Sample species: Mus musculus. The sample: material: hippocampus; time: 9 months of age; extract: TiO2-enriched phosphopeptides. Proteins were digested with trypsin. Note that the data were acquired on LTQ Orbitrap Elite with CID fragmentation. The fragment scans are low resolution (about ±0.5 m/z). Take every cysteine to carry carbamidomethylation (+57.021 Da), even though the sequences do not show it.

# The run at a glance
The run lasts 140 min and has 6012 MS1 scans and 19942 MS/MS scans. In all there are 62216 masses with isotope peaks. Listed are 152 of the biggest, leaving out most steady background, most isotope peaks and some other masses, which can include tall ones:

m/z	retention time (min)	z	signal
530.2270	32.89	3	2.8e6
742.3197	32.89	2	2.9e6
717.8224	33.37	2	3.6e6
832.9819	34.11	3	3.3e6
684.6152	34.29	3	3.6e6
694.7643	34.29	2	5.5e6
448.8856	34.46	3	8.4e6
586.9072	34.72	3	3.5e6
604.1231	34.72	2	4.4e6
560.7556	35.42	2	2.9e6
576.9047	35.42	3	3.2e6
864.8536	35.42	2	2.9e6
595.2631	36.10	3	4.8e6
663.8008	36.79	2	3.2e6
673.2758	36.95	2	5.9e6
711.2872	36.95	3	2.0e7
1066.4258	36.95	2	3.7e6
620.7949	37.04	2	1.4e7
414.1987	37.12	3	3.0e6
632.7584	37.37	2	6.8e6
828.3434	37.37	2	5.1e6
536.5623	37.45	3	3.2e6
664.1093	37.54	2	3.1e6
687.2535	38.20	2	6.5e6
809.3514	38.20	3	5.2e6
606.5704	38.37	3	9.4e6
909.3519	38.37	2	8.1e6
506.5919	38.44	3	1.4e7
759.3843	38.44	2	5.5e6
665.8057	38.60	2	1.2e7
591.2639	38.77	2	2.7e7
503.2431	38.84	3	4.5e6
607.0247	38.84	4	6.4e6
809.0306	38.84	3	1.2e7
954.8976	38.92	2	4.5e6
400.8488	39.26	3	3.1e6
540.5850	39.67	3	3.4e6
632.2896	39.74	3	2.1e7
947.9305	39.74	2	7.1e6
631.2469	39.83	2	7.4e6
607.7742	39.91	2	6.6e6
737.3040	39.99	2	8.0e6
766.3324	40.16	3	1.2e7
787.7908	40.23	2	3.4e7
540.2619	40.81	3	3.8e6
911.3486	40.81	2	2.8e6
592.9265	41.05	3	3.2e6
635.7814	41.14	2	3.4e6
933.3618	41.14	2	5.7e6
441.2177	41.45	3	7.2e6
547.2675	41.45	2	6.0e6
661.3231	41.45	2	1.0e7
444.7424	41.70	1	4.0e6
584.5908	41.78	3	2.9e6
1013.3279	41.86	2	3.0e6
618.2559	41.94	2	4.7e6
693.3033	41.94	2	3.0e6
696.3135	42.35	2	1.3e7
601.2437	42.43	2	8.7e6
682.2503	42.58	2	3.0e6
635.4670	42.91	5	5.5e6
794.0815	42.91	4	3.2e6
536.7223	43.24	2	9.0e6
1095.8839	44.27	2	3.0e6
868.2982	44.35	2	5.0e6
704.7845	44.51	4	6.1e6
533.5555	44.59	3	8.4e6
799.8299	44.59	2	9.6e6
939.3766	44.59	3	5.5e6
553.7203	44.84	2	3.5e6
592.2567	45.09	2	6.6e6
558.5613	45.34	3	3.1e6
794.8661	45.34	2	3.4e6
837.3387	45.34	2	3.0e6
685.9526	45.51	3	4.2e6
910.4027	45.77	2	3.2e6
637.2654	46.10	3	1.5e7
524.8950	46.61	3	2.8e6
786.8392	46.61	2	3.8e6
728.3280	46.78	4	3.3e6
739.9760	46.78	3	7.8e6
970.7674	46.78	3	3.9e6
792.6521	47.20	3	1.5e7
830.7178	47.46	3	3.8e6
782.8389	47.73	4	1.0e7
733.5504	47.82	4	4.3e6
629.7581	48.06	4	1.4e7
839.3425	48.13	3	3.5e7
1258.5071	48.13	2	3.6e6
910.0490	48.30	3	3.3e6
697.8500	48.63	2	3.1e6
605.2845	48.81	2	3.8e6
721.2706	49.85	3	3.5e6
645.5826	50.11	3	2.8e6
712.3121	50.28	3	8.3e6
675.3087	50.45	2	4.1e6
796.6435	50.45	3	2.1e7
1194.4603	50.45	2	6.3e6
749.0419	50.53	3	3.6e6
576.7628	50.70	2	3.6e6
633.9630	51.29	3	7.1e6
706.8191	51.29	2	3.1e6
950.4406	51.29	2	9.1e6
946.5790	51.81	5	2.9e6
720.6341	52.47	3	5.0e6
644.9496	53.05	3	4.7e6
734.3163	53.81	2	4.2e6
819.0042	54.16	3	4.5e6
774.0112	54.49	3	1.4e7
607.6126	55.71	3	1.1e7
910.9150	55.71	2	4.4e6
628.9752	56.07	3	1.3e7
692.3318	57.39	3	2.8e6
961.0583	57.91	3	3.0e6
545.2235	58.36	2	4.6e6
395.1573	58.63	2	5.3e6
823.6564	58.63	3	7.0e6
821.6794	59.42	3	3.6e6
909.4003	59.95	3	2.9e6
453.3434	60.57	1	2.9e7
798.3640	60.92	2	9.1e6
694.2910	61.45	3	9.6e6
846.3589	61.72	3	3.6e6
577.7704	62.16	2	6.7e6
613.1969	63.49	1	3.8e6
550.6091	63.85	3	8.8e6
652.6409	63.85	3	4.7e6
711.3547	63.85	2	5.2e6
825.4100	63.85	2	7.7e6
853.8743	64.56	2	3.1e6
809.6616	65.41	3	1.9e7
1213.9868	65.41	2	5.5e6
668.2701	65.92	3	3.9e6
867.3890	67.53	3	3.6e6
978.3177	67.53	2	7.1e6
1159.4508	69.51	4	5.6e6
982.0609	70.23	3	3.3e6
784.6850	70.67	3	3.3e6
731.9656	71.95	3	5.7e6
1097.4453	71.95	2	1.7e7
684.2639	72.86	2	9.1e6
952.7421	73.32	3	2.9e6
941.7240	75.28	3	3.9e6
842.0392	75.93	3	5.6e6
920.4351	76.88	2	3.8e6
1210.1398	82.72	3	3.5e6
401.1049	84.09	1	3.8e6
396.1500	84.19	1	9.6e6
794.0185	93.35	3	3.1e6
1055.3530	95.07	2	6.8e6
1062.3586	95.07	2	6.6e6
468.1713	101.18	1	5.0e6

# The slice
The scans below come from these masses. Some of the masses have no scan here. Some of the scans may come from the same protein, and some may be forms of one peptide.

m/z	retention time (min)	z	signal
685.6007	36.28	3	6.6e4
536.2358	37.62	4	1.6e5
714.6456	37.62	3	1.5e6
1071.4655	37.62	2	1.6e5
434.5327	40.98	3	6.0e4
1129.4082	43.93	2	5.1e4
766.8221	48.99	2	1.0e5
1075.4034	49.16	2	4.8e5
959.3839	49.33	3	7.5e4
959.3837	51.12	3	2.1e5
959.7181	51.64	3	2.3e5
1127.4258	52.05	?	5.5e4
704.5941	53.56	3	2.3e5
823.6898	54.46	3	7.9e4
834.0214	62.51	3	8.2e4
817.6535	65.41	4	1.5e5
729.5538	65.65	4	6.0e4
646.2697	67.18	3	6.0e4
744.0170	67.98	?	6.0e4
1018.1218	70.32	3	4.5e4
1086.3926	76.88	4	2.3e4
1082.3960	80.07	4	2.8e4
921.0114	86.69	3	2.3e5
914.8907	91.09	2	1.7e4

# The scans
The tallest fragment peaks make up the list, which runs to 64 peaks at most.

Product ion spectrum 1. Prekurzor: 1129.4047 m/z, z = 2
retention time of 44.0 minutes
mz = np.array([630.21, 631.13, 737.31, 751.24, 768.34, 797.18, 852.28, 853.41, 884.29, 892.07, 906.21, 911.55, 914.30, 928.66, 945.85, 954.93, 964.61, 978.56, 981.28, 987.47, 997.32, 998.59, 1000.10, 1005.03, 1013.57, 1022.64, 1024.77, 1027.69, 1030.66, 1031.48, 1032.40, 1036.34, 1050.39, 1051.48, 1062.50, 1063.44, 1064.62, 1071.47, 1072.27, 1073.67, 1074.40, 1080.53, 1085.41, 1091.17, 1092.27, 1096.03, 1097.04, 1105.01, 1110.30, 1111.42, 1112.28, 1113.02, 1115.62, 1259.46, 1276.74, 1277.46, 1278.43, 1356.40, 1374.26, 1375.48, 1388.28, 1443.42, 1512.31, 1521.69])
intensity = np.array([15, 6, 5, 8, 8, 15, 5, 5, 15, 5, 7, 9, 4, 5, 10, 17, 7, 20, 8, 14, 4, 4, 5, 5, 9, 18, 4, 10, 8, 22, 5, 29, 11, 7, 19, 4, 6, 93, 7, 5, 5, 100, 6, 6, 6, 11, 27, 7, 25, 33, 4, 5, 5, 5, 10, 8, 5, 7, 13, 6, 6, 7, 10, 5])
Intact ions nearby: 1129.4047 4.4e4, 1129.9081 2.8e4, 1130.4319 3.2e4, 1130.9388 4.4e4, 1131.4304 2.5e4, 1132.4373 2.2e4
Labelled peaks: 630.21 is y5+, 797.18 is y6+ +S[Phospho], 884.29 is y7+ +S, 1110.30 is y9+ +PE, 1277.46 is y10+ +S[Phospho], 911.55 is y15++, 954.93 is y16++ +S, 1036.34 is y17++ +Y, 737.31 is b7+, 852.28 is b8+ +D, 981.28 is b9+ +E, 1374.26 is b12+ +S[Phospho]PE, 1092.27 is y9-H2O+, 1259.46 is y10-H2O+, 1388.28 is y11-H2O+, 945.85 is y16-H2O++, 987.47 is y17-H3PO4++, 1050.39 is b10-H3PO4+, 1356.40 is b12-H2O+, 1443.42 is b13-H2O+, 1080.53 is parent-H3PO4++, 631.13 is y5+ iso1, 1051.48 is b10-H3PO4+ iso1, 1278.43 is y10+ iso1
Leading candidate: SVYSGQDDES[Phospho]PESS[Phospho]PEEQK - 90% or SVYSGQDDES[Phospho]PES[Phospho]SPEEQK - 5%
These differ only in where the modification sits.

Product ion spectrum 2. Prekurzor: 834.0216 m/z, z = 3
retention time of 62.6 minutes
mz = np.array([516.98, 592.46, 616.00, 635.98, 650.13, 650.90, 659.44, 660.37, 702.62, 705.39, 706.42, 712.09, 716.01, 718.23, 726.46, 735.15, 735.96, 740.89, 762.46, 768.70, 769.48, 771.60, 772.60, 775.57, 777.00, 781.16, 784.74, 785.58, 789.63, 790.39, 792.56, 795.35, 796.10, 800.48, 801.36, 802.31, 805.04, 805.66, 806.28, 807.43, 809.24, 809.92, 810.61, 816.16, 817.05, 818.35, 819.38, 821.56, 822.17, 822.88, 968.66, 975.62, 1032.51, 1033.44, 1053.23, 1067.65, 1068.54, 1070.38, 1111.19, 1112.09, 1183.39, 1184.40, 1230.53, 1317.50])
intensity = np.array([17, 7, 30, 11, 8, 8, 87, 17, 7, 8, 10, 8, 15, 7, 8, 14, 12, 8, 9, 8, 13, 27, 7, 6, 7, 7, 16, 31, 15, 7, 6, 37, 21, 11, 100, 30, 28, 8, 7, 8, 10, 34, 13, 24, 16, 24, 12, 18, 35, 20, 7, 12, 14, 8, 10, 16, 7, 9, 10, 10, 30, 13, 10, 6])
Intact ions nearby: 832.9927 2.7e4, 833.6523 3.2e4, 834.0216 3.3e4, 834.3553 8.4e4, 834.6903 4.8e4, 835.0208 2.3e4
Labelled peaks: 705.39 is y6+, 1032.51 is y9+ +PTE, 516.98 is y9++, 1230.53 is y11+ +PT, 616.00 is y11++, 1317.50 is y12+ +S, 659.44 is y12++, 716.01 is y13++ +L, 968.66 is y17++, 1070.38 is b9+, 1183.39 is b10+ +L, 635.98 is b11++ +S, 735.15 is b13++ +PT, 975.62 is b18-H2O++, 801.36 is parent-H3PO4+++, 1033.44 is y9+ iso1, 1184.40 is b10+ iso1
Leading candidate: QSYGES[Phospho]PQLLSPTPTEGDQDDR - 75% or QS[Phospho]YGESPQLLSPTPTEGDQDDR - 10% or QSY[Phospho]GESPQLLSPTPTEGDQDDR - 5%
These differ only in where the modification sits.

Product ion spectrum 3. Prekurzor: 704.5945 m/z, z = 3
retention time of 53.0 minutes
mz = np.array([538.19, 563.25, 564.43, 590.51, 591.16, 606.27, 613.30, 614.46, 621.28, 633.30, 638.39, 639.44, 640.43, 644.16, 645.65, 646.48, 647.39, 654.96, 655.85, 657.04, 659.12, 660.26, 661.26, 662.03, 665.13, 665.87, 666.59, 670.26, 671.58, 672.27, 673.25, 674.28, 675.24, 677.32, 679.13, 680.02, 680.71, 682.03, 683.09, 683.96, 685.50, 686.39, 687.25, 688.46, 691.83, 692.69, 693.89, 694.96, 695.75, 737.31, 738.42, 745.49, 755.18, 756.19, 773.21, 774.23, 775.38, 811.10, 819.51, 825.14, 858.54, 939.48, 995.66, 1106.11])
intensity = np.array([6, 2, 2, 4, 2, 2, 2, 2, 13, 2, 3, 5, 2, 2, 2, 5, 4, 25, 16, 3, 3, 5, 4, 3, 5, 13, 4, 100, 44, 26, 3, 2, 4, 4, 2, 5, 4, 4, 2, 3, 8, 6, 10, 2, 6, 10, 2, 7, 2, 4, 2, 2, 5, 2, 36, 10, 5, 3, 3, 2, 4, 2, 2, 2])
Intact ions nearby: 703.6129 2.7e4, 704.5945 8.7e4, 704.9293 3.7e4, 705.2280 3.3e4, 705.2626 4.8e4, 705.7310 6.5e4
Labelled peaks: 773.21 is b14-H3PO4++, 671.58 is parent-H3PO4+++
Leading candidate: S[Phospho]HDSDDSDYTSSKHRS[Phospho]K - 30% or S[Phospho]HDSDDSDYTSS[Phospho]KHRSK - 20% or S[Phospho]HDSDDSDYTS[Phospho]SKHRSK - 15% or S[Phospho]HDSDDSDYT[Phospho]SSKHRSK - 5%
These differ only in where the modification sits.

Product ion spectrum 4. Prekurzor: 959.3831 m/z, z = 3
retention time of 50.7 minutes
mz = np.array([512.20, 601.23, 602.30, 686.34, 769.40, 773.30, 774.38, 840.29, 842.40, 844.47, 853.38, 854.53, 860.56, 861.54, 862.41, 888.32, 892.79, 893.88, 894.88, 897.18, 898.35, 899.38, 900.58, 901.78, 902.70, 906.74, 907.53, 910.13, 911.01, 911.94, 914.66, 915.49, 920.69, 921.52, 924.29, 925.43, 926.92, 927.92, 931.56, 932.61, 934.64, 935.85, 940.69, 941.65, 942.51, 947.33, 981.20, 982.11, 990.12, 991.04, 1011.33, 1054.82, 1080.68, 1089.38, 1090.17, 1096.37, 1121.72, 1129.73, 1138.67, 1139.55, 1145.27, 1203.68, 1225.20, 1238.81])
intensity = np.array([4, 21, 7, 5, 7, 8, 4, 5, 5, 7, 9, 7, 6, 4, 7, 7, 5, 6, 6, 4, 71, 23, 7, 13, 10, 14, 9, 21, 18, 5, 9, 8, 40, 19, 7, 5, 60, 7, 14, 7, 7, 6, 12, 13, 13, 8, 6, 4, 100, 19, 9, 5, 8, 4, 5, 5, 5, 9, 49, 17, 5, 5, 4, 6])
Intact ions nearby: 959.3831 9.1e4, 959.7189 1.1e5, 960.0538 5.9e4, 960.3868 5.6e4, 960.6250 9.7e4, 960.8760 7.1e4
Labelled peaks: 773.30 is y7+, 844.47 is y8+ +A, 931.56 is y9+ +S, 941.65 is y19++, 990.12 is y20++ +P, 1138.67 is y23++ +PAE, 601.23 is b6+, 769.40 is b8+ +PA, 898.35 is b9+ +E, 860.56 is b18-H3PO4++, 926.92 is parent-H3PO4+++, 602.30 is b6+ iso1, 774.38 is y7+ iso1, 899.38 is b9+ iso1, 932.61 is y9+ iso1
Leading candidate: EAAEAEPAEPSS[Phospho]PAAEAEGASASSTSS[Phospho]PK - 45% or EAAEAEPAEPS[Phospho]SPAAEAEGASASSTSS[Phospho]PK - 15% or EAAEAEPAEPSS[Phospho]PAAEAEGASASSTS[Phospho]SPK - 10%
These differ only in where the modification sits.

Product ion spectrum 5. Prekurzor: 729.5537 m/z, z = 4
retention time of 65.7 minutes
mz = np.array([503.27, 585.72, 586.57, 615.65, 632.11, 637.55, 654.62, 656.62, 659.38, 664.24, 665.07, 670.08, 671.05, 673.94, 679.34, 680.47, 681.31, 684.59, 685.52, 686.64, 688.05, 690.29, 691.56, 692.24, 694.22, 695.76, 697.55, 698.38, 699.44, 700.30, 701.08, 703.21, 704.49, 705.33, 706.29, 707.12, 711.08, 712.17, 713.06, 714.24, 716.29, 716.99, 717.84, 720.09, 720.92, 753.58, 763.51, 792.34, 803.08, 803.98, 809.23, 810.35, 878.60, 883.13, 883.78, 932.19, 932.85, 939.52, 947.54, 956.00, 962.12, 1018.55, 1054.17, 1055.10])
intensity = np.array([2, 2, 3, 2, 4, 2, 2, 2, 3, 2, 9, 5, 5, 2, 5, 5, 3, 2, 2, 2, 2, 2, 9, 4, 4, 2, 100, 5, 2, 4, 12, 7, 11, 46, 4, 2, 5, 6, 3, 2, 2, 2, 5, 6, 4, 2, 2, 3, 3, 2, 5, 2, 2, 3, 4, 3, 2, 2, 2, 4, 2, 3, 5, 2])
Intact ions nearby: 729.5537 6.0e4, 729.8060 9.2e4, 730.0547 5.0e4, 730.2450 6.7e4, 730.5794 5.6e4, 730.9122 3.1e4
Labelled peaks: 691.56 is y12-H2O++, 705.33 is parent-H3PO4++++
Leading candidate: TEGDS[Phospho]PAAALS[Phospho]PQMHQEPVQQDFSGK - 70% or T[Phospho]EGDSPAAALS[Phospho]PQMHQEPVQQDFSGK - 20%
These differ only in where the modification sits.

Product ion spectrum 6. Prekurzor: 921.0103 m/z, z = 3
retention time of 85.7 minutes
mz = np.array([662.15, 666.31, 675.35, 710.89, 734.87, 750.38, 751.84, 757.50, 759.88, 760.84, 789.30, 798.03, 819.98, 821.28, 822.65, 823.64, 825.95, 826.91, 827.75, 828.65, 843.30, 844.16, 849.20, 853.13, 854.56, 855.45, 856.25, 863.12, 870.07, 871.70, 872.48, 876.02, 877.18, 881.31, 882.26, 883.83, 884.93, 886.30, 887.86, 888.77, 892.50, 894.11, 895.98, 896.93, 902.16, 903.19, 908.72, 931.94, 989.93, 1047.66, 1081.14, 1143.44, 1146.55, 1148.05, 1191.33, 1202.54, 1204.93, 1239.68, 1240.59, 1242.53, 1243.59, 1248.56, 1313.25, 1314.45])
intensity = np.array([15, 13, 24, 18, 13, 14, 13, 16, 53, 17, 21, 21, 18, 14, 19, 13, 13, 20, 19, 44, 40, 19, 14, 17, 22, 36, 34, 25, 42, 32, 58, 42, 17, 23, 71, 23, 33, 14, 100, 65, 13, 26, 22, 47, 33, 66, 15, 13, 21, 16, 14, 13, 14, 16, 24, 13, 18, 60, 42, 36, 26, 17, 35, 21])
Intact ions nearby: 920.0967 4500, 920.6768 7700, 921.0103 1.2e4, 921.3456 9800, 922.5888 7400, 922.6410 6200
Labelled peaks: none made
Leading candidate: none found

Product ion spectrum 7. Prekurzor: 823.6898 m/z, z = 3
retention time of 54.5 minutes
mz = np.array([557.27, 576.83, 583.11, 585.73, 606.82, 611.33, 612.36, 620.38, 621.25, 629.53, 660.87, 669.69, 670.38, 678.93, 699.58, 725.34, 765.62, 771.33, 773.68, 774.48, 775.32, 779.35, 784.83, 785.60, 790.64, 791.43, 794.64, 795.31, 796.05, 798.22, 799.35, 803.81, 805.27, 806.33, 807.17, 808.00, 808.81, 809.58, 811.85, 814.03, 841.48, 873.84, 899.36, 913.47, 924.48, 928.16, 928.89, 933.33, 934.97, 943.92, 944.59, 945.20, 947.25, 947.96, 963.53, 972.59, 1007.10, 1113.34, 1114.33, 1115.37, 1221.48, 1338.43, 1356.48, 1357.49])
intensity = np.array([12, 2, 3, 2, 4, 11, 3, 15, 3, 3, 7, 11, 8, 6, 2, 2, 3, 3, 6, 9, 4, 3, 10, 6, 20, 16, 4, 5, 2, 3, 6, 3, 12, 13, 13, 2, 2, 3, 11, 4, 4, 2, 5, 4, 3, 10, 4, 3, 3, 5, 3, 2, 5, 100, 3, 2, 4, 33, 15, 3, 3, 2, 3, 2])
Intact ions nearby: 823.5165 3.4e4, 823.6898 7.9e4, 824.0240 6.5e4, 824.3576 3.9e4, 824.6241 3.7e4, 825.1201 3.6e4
Labelled peaks: 670.38 is y6+, 771.33 is y7+ +T, 1113.34 is y11+, 606.82 is y12++ +V, 947.96 is y18++, 806.33 is b15++, 972.59 is b19++, 774.48 is b7-NH3+, 620.38 is b11-H2O++, 1007.10 is b20-H3PO4++, 557.27 is y11++ or b5-H2O+, 775.32 is b7-NH3+ iso1, 1114.33 is y11+ iso1
Leading candidate: ETRTSSES[Phospho]IVSVPASSTSGS[Phospho]PSR - 45% or ETRTSS[Phospho]ESIVSVPASSTSGS[Phospho]PSR - 10% or ETRTS[Phospho]SESIVSVPASSTSGS[Phospho]PSR - 10% or ETRTSSES[Phospho]IVSVPASSTSGSPS[Phospho]R - 10%
These differ only in where the modification sits.

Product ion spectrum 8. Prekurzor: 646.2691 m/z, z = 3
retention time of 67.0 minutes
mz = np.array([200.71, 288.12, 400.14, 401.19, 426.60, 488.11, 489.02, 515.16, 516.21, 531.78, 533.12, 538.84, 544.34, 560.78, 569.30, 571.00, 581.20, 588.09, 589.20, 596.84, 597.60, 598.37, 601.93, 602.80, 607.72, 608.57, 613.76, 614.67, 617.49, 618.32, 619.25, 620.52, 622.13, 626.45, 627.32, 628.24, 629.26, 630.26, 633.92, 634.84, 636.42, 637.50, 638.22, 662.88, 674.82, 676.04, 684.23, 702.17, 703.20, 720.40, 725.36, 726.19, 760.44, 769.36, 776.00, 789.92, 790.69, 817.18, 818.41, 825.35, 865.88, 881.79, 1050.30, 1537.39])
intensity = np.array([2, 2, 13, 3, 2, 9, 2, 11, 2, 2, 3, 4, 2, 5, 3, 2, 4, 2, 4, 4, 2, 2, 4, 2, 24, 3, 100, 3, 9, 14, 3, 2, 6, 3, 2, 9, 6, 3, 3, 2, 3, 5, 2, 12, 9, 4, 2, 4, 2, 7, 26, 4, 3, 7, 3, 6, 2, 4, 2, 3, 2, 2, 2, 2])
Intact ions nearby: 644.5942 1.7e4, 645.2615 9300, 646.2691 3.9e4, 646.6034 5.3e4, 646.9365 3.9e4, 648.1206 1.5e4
Labelled peaks: 400.14 is y3+ +PQR, 515.16 is y4+ +D, 628.24 is y5+ +L, 426.60 is y7++ +GS[Phospho], 560.78 is y9++ +S[Phospho]T, 618.32 is y10++ +D, 674.82 is y11++ +L, 725.36 is y12++ +T, 789.92 is y13++ +E, 825.35 is y14++ +A, 288.12 is b3+ +SSL, 488.11 is b5+ +AE, 589.20 is b6+ +T, 702.17 is b7+ +L, 1537.39 is b14+, 569.30 is y10-H3PO4++, 662.88 is b13-H3PO4++, 720.40 is b14-H3PO4++, 613.76 is parent-H3PO4+++, 401.19 is y3+ iso1, 489.02 is b5+ iso1, 516.21 is y4+ iso1, 703.20 is b7+ iso1
Leading candidate: SSLAETLDS[Phospho]TGS[Phospho]LDPQR - 80% or SSLAETLDST[Phospho]GS[Phospho]LDPQR - 10% or SSLAETLDS[Phospho]T[Phospho]GSLDPQR - 5%
These differ only in where the modification sits.

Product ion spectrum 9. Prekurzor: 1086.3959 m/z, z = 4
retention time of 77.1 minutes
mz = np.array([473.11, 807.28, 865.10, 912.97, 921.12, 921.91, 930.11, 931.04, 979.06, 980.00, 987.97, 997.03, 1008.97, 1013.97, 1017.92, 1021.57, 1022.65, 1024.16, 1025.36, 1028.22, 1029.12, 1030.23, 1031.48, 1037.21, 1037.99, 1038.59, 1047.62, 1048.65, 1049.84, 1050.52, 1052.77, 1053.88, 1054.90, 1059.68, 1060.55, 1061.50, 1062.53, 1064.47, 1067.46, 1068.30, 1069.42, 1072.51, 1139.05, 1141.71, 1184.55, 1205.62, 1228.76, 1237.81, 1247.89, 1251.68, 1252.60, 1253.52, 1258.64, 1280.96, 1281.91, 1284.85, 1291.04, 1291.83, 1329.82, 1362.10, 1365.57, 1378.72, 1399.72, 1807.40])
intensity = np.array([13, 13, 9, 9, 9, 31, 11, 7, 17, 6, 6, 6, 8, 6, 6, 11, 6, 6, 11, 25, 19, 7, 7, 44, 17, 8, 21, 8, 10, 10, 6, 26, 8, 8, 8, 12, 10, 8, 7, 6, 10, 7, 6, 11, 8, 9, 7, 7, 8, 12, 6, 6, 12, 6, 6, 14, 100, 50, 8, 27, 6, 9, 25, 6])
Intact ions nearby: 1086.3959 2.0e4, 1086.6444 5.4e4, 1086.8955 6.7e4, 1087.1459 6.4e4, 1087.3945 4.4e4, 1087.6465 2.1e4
Labelled peaks: 1258.64 is y10+, 1251.68 is y22++, 1365.57 is y24++ +DL, 807.28 is b14++, 865.10 is b15++ +D, 1141.71 is b20++, 1205.62 is b22++ +GA
Leading candidate: FSEMM[Oxidation]DHM[Oxidation]GGDEDVDLPEVDGADDDSQDS[Phospho]DDEKMPDLE - 15% or FSEM[Oxidation]MDHM[Oxidation]GGDEDVDLPEVDGADDDSQDS[Phospho]DDEKMPDLE - 15% or FSEM[Oxidation]M[Oxidation]DHMGGDEDVDLPEVDGADDDSQDS[Phospho]DDEKMPDLE - 15% or FSEM[Oxidation]MDHM[Oxidation]GGDEDVDLPEVDGADDDS[Phospho]QDSDDEKMPDLE - 5%
These differ only in where the modification sits.

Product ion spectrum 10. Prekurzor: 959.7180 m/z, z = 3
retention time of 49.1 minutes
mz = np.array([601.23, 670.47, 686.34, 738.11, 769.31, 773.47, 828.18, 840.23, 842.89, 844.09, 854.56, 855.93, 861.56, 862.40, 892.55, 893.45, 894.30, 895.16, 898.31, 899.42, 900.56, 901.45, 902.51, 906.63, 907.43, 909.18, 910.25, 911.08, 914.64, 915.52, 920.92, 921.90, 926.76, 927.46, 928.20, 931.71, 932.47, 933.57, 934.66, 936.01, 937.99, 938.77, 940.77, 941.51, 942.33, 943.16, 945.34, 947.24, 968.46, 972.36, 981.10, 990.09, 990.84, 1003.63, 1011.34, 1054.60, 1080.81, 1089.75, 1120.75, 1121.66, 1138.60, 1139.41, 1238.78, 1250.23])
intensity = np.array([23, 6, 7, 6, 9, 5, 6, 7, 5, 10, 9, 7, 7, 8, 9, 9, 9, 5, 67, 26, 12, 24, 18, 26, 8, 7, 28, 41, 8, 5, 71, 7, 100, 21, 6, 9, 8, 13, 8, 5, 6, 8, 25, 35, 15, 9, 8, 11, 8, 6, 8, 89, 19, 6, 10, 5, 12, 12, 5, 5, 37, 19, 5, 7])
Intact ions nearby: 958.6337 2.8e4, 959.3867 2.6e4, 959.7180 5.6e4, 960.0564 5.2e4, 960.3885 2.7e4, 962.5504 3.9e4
Labelled peaks: 686.34 is y6+, 1011.34 is y9+ +S[Phospho]AS, 854.56 is y17++, 941.51 is y19++ +SS, 990.09 is y20++ +P, 1138.60 is y23++ +PAE, 601.23 is b6+, 769.31 is b8+ +PA, 933.57 is b20++, 892.55 is y19-H3PO4++, 1003.63 is b22-H3PO4++, 926.76 is parent-H3PO4+++
Leading candidate: EAAEAEPAEPSSPAAEAEGAS[Phospho]ASSTSS[Phospho]PK as its M+1 isotope - 20% or EAAEAEPAEPSS[Phospho]PAAEAEGASASSTSS[Phospho]PK as its M+1 isotope - 20% or EAAEAEPAEPS[Phospho]SPAAEAEGASASSTSS[Phospho]PK as its M+1 isotope - 5% or EAAEAEPAEPSSPAAEAEGAS[Phospho]ASSTS[Phospho]SPK as its M+1 isotope - 5%
These differ only in where the modification sits.

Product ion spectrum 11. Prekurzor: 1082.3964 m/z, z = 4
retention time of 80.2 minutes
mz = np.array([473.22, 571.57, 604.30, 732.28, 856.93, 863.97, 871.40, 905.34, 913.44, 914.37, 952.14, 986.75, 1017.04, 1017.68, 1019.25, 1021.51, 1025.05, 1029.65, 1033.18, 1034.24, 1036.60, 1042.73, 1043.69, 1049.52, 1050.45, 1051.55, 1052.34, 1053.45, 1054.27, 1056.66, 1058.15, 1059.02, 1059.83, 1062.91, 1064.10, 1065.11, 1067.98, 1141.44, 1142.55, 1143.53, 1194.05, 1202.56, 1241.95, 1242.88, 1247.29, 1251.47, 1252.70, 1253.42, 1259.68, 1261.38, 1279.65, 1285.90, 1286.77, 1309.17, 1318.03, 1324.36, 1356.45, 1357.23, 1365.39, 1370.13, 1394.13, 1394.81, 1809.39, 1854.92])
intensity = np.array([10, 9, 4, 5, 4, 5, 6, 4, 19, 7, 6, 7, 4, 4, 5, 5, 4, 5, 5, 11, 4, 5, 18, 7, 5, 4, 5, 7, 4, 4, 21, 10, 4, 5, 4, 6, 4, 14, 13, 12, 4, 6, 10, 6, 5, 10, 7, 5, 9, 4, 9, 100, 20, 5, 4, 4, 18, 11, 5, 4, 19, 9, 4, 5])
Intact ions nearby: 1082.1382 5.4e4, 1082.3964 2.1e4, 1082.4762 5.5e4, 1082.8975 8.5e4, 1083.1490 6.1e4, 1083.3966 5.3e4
Labelled peaks: 473.22 is y4+, 604.30 is y5+ +M, 732.28 is y6+ +K, 1251.47 is y22++, 856.93 is b15++, 913.44 is b16++ +L, 1370.13 is b25++, 1241.95 is b33+++, 1285.90 is b34+++ +M, 1194.05 is y21-H2O++, 1202.56 is y22-H3PO4++, 1279.65 is b34-H2O+++, 1394.13 is y37+++ or b37+++, 1058.15 is parent-H3PO4++++
Leading candidate: FSEMM[Oxidation]DHMGGDEDVDLPEVDGADDDSQDS[Phospho]DDEKMPDLE - 25% or FSEM[Oxidation]MDHMGGDEDVDLPEVDGADDDSQDS[Phospho]DDEKMPDLE - 25% or FSEMMDHM[Oxidation]GGDEDVDLPEVDGADDDSQDS[Phospho]DDEKMPDLE - 20% or FSEM[Oxidation]MDHMGGDEDVDLPEVDGADDDS[Phospho]QDSDDEKMPDLE - 15%
These differ only in where the modification sits.

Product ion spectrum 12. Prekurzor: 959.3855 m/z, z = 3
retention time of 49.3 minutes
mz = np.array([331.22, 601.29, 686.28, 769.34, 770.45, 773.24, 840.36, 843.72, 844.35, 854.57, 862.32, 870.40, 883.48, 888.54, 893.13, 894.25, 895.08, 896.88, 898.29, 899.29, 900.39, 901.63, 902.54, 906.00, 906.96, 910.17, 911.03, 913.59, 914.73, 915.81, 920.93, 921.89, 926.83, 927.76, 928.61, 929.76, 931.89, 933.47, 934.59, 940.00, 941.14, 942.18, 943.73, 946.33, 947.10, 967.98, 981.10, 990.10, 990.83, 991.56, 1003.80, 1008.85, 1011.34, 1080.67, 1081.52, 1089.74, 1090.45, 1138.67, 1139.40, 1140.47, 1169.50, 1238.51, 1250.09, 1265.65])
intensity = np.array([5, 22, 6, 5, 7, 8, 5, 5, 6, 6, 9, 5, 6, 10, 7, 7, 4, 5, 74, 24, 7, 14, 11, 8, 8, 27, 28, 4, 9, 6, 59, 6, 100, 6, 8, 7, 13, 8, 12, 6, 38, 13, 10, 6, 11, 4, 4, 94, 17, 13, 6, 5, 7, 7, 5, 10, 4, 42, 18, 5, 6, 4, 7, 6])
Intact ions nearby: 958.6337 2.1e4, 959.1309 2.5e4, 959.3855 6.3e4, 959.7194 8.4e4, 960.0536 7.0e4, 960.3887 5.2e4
Labelled peaks: 686.28 is y6+, 773.24 is y7+ +S, 844.35 is y8+ +A, 1011.34 is y9+ +S[Phospho], 1139.40 is y11+ +GA, 770.45 is y15++, 854.57 is y17++ +PA, 990.10 is y20++ +PSS, 1138.67 is y23++ +PAE, 601.29 is b6+, 1169.50 is b12+, 933.47 is b20++, 967.98 is b21-H3PO4++, 941.14 is y20-H3PO4++ or y19++, 1089.74 is y23-H3PO4++ or y22++, 926.83 is parent-H3PO4+++, 1140.47 is y11+ iso1
Leading candidate: EAAEAEPAEPSSPAAEAEGAS[Phospho]ASSTSS[Phospho]PK - 35% or EAAEAEPAEPSSPAAEAEGAS[Phospho]ASSTS[Phospho]SPK - 20% or EAAEAEPAEPSSPAAEAEGAS[Phospho]ASS[Phospho]TSSPK - 10% or EAAEAEPAEPSSPAAEAEGAS[Phospho]ASST[Phospho]SSPK - 10%
These differ only in where the modification sits.

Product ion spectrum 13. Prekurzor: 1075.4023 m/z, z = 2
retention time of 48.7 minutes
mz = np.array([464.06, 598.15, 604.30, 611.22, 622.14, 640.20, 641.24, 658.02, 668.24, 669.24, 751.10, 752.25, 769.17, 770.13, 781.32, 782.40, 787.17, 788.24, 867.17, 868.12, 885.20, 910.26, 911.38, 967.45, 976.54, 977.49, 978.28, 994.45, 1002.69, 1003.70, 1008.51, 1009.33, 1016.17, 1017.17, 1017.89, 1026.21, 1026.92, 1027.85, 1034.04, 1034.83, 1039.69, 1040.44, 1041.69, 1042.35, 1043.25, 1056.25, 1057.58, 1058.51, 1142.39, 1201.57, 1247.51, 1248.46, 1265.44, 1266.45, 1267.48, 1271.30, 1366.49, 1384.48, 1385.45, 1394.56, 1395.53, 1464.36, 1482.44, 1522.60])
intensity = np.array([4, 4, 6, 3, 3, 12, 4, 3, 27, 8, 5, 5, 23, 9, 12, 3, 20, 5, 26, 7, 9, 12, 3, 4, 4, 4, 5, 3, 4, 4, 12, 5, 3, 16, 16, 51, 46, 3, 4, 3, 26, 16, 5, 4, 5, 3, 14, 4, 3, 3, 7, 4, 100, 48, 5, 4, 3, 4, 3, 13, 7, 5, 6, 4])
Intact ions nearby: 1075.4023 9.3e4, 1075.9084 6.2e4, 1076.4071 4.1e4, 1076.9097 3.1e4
Labelled peaks: 464.06 is y4+, 611.22 is y5+ +M[Oxidation], 668.24 is y6+ +G, 781.32 is y7+ +I, 910.26 is y8+ +E, 1265.44 is y11+ +PEE, 1394.56 is y12+ +E, 1522.60 is y13+ +Q, 967.45 is y16++ +ES[Phospho]D, 885.20 is b7+, 1482.44 is b12+, 1247.51 is y11-H2O+, 787.17 is b7-H3PO4+, 867.17 is b7-H2O+, 1142.39 is b10-H3PO4+, 1271.30 is b11-H3PO4+, 1384.48 is b12-H3PO4+, 1464.36 is b12-H2O+, 1026.21 is parent-H3PO4++, 669.24 is y6+ iso1, 782.40 is y7+ iso1, 788.24 is b7-H3PO4+ iso1, 911.38 is y8+ iso1, 1266.45 is y11+ iso1, 1385.45 is b12-H3PO4+ iso1, 1395.53 is y12+ iso1
Leading candidate: ESES[Phospho]DQEPEEEIGM[Oxidation]TSEK - 70% or ES[Phospho]ESDQEPEEEIGM[Oxidation]TSEK - 25%
These differ only in where the modification sits.

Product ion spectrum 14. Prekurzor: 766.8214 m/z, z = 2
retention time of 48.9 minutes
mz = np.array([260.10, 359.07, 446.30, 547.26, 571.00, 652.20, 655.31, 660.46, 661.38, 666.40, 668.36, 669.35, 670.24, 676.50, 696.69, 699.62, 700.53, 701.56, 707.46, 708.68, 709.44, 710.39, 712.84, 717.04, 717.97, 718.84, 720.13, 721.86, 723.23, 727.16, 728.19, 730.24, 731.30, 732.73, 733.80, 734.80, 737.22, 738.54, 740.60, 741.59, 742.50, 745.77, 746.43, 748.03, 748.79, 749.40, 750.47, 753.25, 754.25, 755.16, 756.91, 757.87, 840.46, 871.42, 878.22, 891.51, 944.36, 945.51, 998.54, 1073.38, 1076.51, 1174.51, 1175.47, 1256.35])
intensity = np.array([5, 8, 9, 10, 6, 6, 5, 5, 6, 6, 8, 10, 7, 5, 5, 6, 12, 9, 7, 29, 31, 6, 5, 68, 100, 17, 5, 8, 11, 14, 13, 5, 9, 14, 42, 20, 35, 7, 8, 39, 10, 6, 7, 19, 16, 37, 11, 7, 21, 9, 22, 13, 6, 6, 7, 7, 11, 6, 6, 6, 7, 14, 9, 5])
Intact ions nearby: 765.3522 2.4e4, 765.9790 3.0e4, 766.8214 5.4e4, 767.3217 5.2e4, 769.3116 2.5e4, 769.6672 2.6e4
Labelled peaks: 260.10 is y2+ +LK, 446.30 is y4+ +SV, 547.26 is y5+ +T, 676.50 is y6+ +E, 944.36 is y8+ +S[Phospho]T, 1073.38 is y9+ +E, 1174.51 is y10+ +T, 652.20 is y11++ +E, 359.07 is b3+ +NDE, 571.00 is b5-H2O+, 1256.35 is b11-NH3+, 717.97 is parent-H3PO4++, 945.51 is y8+ iso1
Leading candidate: NDETES[Phospho]TETSVLK - 75% or NDETEST[Phospho]ETSVLK - 20%
These differ only in where the modification sits.

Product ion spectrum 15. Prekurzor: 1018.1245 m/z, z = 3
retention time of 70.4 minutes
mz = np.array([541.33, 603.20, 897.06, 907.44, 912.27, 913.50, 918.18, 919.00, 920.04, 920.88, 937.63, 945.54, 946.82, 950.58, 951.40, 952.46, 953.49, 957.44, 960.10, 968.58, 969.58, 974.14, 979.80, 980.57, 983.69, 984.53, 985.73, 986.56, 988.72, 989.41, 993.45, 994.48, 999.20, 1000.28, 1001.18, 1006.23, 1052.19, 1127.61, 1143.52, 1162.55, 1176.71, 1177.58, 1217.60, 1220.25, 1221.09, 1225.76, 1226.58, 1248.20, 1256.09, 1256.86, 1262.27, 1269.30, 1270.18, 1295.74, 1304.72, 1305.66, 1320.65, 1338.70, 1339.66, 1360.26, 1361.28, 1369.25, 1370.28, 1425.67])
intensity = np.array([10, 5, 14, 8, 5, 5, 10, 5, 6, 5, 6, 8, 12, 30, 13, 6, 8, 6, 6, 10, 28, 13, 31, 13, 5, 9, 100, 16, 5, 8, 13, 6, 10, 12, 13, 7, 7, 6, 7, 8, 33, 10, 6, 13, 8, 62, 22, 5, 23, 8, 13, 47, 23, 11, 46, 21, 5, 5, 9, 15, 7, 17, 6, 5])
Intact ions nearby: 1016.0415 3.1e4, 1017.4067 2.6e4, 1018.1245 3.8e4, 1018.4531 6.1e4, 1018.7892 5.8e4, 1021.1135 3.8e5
Labelled peaks: 541.33 is y5+, 950.58 is y8+ +S[Phospho]LE, 1162.55 is y10+ +PD, 1127.61 is y19++, 1225.76 is y21++ +PV, 1269.30 is y22++ +S, 1304.72 is y23++ +A, 1369.25 is y24++ +E, 1425.67 is y25++ +L, 979.80 is y26+++ +S, 603.20 is b6+, 1052.19 is b19++, 969.58 is b26+++, 957.44 is y17-H3PO4++, 1220.25 is y22-H3PO4++, 1360.26 is y24-H2O++, 897.06 is b17-H3PO4++, 945.54 is b18-H3PO4++, 1176.71 is y21-H3PO4++ or y20++, 1256.09 is b23-H3PO4++ or y23-H3PO4++, 1339.66 is b24-H2O++ or b13-H2O+, 985.73 is parent-H3PO4+++, 951.40 is y8+ iso1
Leading candidate: DSLEASPVLEDNSSHKT[Phospho]PDS[Phospho]LEPSPLK - 20% or DSLEASPVLEDNSSHKT[Phospho]PDSLEPS[Phospho]PLK - 15% or DSLEASPVLEDNSS[Phospho]HKTPDS[Phospho]LEPSPLK - 15% or DSLEASPVLEDNSS[Phospho]HKTPDSLEPS[Phospho]PLK - 10%
These differ only in where the modification sits.

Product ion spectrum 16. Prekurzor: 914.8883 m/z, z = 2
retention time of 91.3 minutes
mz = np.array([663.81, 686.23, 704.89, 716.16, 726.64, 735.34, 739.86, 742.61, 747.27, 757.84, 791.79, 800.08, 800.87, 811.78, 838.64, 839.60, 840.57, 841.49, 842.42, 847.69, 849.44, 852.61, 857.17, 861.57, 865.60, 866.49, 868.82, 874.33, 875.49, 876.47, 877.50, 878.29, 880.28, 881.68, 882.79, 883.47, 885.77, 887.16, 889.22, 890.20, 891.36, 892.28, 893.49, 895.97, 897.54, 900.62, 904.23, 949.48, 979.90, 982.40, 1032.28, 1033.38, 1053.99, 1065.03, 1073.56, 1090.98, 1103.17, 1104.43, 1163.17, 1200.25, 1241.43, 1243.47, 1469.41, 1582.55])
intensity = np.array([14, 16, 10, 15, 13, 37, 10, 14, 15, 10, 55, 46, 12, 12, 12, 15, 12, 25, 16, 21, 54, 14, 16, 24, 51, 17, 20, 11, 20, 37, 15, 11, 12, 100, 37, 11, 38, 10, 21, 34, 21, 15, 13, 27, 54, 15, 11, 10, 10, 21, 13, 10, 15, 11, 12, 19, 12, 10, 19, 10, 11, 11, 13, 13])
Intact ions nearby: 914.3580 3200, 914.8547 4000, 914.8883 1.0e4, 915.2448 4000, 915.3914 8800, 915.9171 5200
Labelled peaks: 982.40 is b8+, 1241.43 is b11+ +SGD, 1469.41 is b13+ +DL, 1582.55 is b14+ +L, 865.60 is parent-H3PO4++
Leading candidate: QLTVES[Phospho]DESGDDLLDI - 65% or QLT[Phospho]VESDESGDDLLDI - 25%
These differ only in where the modification sits.

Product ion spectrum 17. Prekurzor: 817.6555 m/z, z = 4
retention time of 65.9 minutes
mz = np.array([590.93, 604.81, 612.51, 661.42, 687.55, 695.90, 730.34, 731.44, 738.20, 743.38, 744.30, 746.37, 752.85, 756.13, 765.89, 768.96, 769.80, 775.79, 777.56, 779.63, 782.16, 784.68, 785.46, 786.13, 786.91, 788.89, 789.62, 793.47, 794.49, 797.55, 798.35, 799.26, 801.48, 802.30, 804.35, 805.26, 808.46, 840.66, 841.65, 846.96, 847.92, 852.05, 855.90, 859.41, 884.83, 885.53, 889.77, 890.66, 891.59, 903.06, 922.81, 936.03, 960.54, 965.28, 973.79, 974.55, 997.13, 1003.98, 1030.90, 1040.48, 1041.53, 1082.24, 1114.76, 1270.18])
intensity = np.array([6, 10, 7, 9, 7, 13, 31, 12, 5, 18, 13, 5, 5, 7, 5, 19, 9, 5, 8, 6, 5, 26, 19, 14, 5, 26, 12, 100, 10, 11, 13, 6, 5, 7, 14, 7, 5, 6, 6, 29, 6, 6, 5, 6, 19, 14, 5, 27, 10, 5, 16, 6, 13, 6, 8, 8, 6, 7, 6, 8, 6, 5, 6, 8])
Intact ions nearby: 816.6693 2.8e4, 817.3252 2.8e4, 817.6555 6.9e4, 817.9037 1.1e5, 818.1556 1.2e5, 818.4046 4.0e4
Labelled peaks: 730.34 is y7+, 890.66 is y16++, 1114.76 is y20++, 884.83 is y23+++ +SRT[Phospho], 922.81 is y24+++ +L, 960.54 is y25+++ +L, 859.41 is b7+, 604.81 is b10++ +T[Phospho]PA, 612.51 is b11-H3PO4++, 695.90 is b12-H3PO4++, 808.46 is b14-H3PO4++, 661.42 is b11++ or b17-H3PO4+++, 1040.48 is b8+ or b17++, 793.47 is parent-H3PO4++++, 731.44 is y7+ iso1
Leading candidate: M[Oxidation]NQLLSRT[Phospho]PALS[Phospho]PQRPLTTQQPQSGTLK - 70% or M[Oxidation]NQLLS[Phospho]RTPALS[Phospho]PQRPLTTQQPQSGTLK - 20%
These differ only in where the modification sits.

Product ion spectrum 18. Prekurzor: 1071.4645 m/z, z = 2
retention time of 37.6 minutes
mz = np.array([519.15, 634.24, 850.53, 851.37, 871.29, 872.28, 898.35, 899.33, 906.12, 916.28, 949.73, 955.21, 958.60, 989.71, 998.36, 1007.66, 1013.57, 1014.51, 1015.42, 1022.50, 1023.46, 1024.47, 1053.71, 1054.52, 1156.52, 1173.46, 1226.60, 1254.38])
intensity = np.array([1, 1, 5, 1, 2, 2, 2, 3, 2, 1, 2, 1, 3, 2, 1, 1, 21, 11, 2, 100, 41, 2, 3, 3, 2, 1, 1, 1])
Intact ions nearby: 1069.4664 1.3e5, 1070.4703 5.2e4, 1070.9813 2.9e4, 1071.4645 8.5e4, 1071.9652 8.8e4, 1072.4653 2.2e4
Labelled peaks: 871.29 is b8+, 1173.46 is y10-H3PO4+, 850.53 is y15-H3PO4++, 1022.50 is parent-H3PO4++, 872.28 is b8+ iso1
Leading candidate: SQEPISNDQKVS[Phospho]DDDKEK - 90%

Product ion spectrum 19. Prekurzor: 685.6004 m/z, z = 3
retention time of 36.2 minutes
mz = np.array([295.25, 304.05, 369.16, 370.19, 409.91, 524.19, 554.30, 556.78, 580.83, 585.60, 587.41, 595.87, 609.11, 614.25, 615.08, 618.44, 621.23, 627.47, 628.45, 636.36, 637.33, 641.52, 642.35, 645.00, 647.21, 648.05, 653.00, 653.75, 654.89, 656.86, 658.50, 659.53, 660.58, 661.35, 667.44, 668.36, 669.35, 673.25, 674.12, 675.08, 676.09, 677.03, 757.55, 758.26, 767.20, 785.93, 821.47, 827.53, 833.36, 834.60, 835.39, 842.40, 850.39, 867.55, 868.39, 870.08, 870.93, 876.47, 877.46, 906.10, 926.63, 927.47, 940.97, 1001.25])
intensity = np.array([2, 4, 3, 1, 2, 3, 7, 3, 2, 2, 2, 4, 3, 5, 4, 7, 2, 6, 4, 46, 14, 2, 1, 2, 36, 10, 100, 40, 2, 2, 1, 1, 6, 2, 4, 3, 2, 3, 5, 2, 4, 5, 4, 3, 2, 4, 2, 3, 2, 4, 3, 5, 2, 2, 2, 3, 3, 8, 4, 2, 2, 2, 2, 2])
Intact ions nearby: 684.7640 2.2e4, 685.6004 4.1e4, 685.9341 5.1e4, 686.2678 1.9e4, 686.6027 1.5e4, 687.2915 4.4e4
Labelled peaks: 304.05 is y2+ +ER, 554.30 is y8++, 647.21 is y15+++, 524.19 is b5+, 767.20 is b7+ +QD, 876.47 is b14++, 940.97 is b15++ +E, 595.87 is y9-H3PO4++, 785.93 is y12-H3PO4++, 369.16 is b4-H2O+, 850.39 is b8-H3PO4+, 627.47 is b11-H3PO4++, 827.53 is b14-H3PO4++, 653.00 is parent-H3PO4+++
Leading candidate: DSLAHQDT[Phospho]CENDREER - 99%

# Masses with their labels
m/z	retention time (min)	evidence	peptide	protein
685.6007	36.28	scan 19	DSLAHQDT[Phospho]CENDREER	Ank2
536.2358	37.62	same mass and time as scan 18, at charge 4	SQEPISNDQKVS[Phospho]DDDKEK	Mtdh
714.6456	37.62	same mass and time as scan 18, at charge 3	SQEPISNDQKVS[Phospho]DDDKEK	Mtdh
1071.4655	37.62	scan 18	SQEPISNDQKVS[Phospho]DDDKEK	Mtdh
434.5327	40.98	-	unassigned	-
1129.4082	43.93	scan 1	SVYSGQDDES[Phospho]PESS[Phospho]PEEQK (site uncertain)	Ank2
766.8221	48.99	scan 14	NDETES[Phospho]TETSVLK (site uncertain)	Ank2
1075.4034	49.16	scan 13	ESES[Phospho]DQEPEEEIGM[Oxidation]TSEK (site uncertain)	Ank2
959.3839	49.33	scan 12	EAAEAEPAEPSSPAAEAEGAS[Phospho]ASSTSS[Phospho]PK (only a guess)	Marcks, if the peptide is right
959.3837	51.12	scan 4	EAAEAEPAEPSS[Phospho]PAAEAEGASASSTSS[Phospho]PK (only a guess)	Marcks, if the peptide is right
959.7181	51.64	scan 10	EAAEAEPAEPSSPAAEAEGAS[Phospho]ASSTSS[Phospho]PK as its M+1 isotope (only a guess)	Marcks, if the peptide is right
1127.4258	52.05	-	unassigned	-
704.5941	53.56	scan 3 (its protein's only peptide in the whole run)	S[Phospho]HDSDDSDYTSSKHRS[Phospho]K (only a guess)	Gpatch8, if the peptide is right (rests on one peptide)
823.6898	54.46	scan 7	ETRTSSES[Phospho]IVSVPASSTSGS[Phospho]PSR (only a guess)	Ablim2 (or a close relative), if the peptide is right
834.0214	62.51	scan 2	QSYGES[Phospho]PQLLSPTPTEGDQDDR (site uncertain)	Ablim2 (or a close relative)
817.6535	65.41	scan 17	M[Oxidation]NQLLSRT[Phospho]PALS[Phospho]PQRPLTTQQPQSGTLK (site uncertain)	Syn2
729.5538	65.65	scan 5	TEGDS[Phospho]PAAALS[Phospho]PQMHQEPVQQDFSGK (site uncertain)	Ank2
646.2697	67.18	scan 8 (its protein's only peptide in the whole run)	SSLAETLDS[Phospho]TGS[Phospho]LDPQR (site uncertain)	Slc23a2 (rests on one peptide)
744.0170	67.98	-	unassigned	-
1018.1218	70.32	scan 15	DSLEASPVLEDNSSHKT[Phospho]PDS[Phospho]LEPSPLK (only a guess)	Ank2, if the peptide is right
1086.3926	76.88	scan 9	FSEMM[Oxidation]DHM[Oxidation]GGDEDVDLPEVDGADDDSQDS[Phospho]DDEKMPDLE (only a guess)	Ptges3, if the peptide is right
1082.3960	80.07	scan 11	FSEMM[Oxidation]DHMGGDEDVDLPEVDGADDDSQDS[Phospho]DDEKMPDLE (site uncertain)	Ptges3
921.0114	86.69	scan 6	unassigned	-
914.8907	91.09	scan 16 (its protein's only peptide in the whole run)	QLTVES[Phospho]DESGDDLLDI (site uncertain)	Nalcn (rests on one peptide)

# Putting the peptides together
- Scans 1, 5, 13, 14 and 19: 5 peptides of Ankyrin-2 (Ank2, Q8C8R3). These scans cover residues 1425-1455, 2770-2785, 3217-3235 and 3682-3707 of its 3898 residues. Scan 15 may belong here too.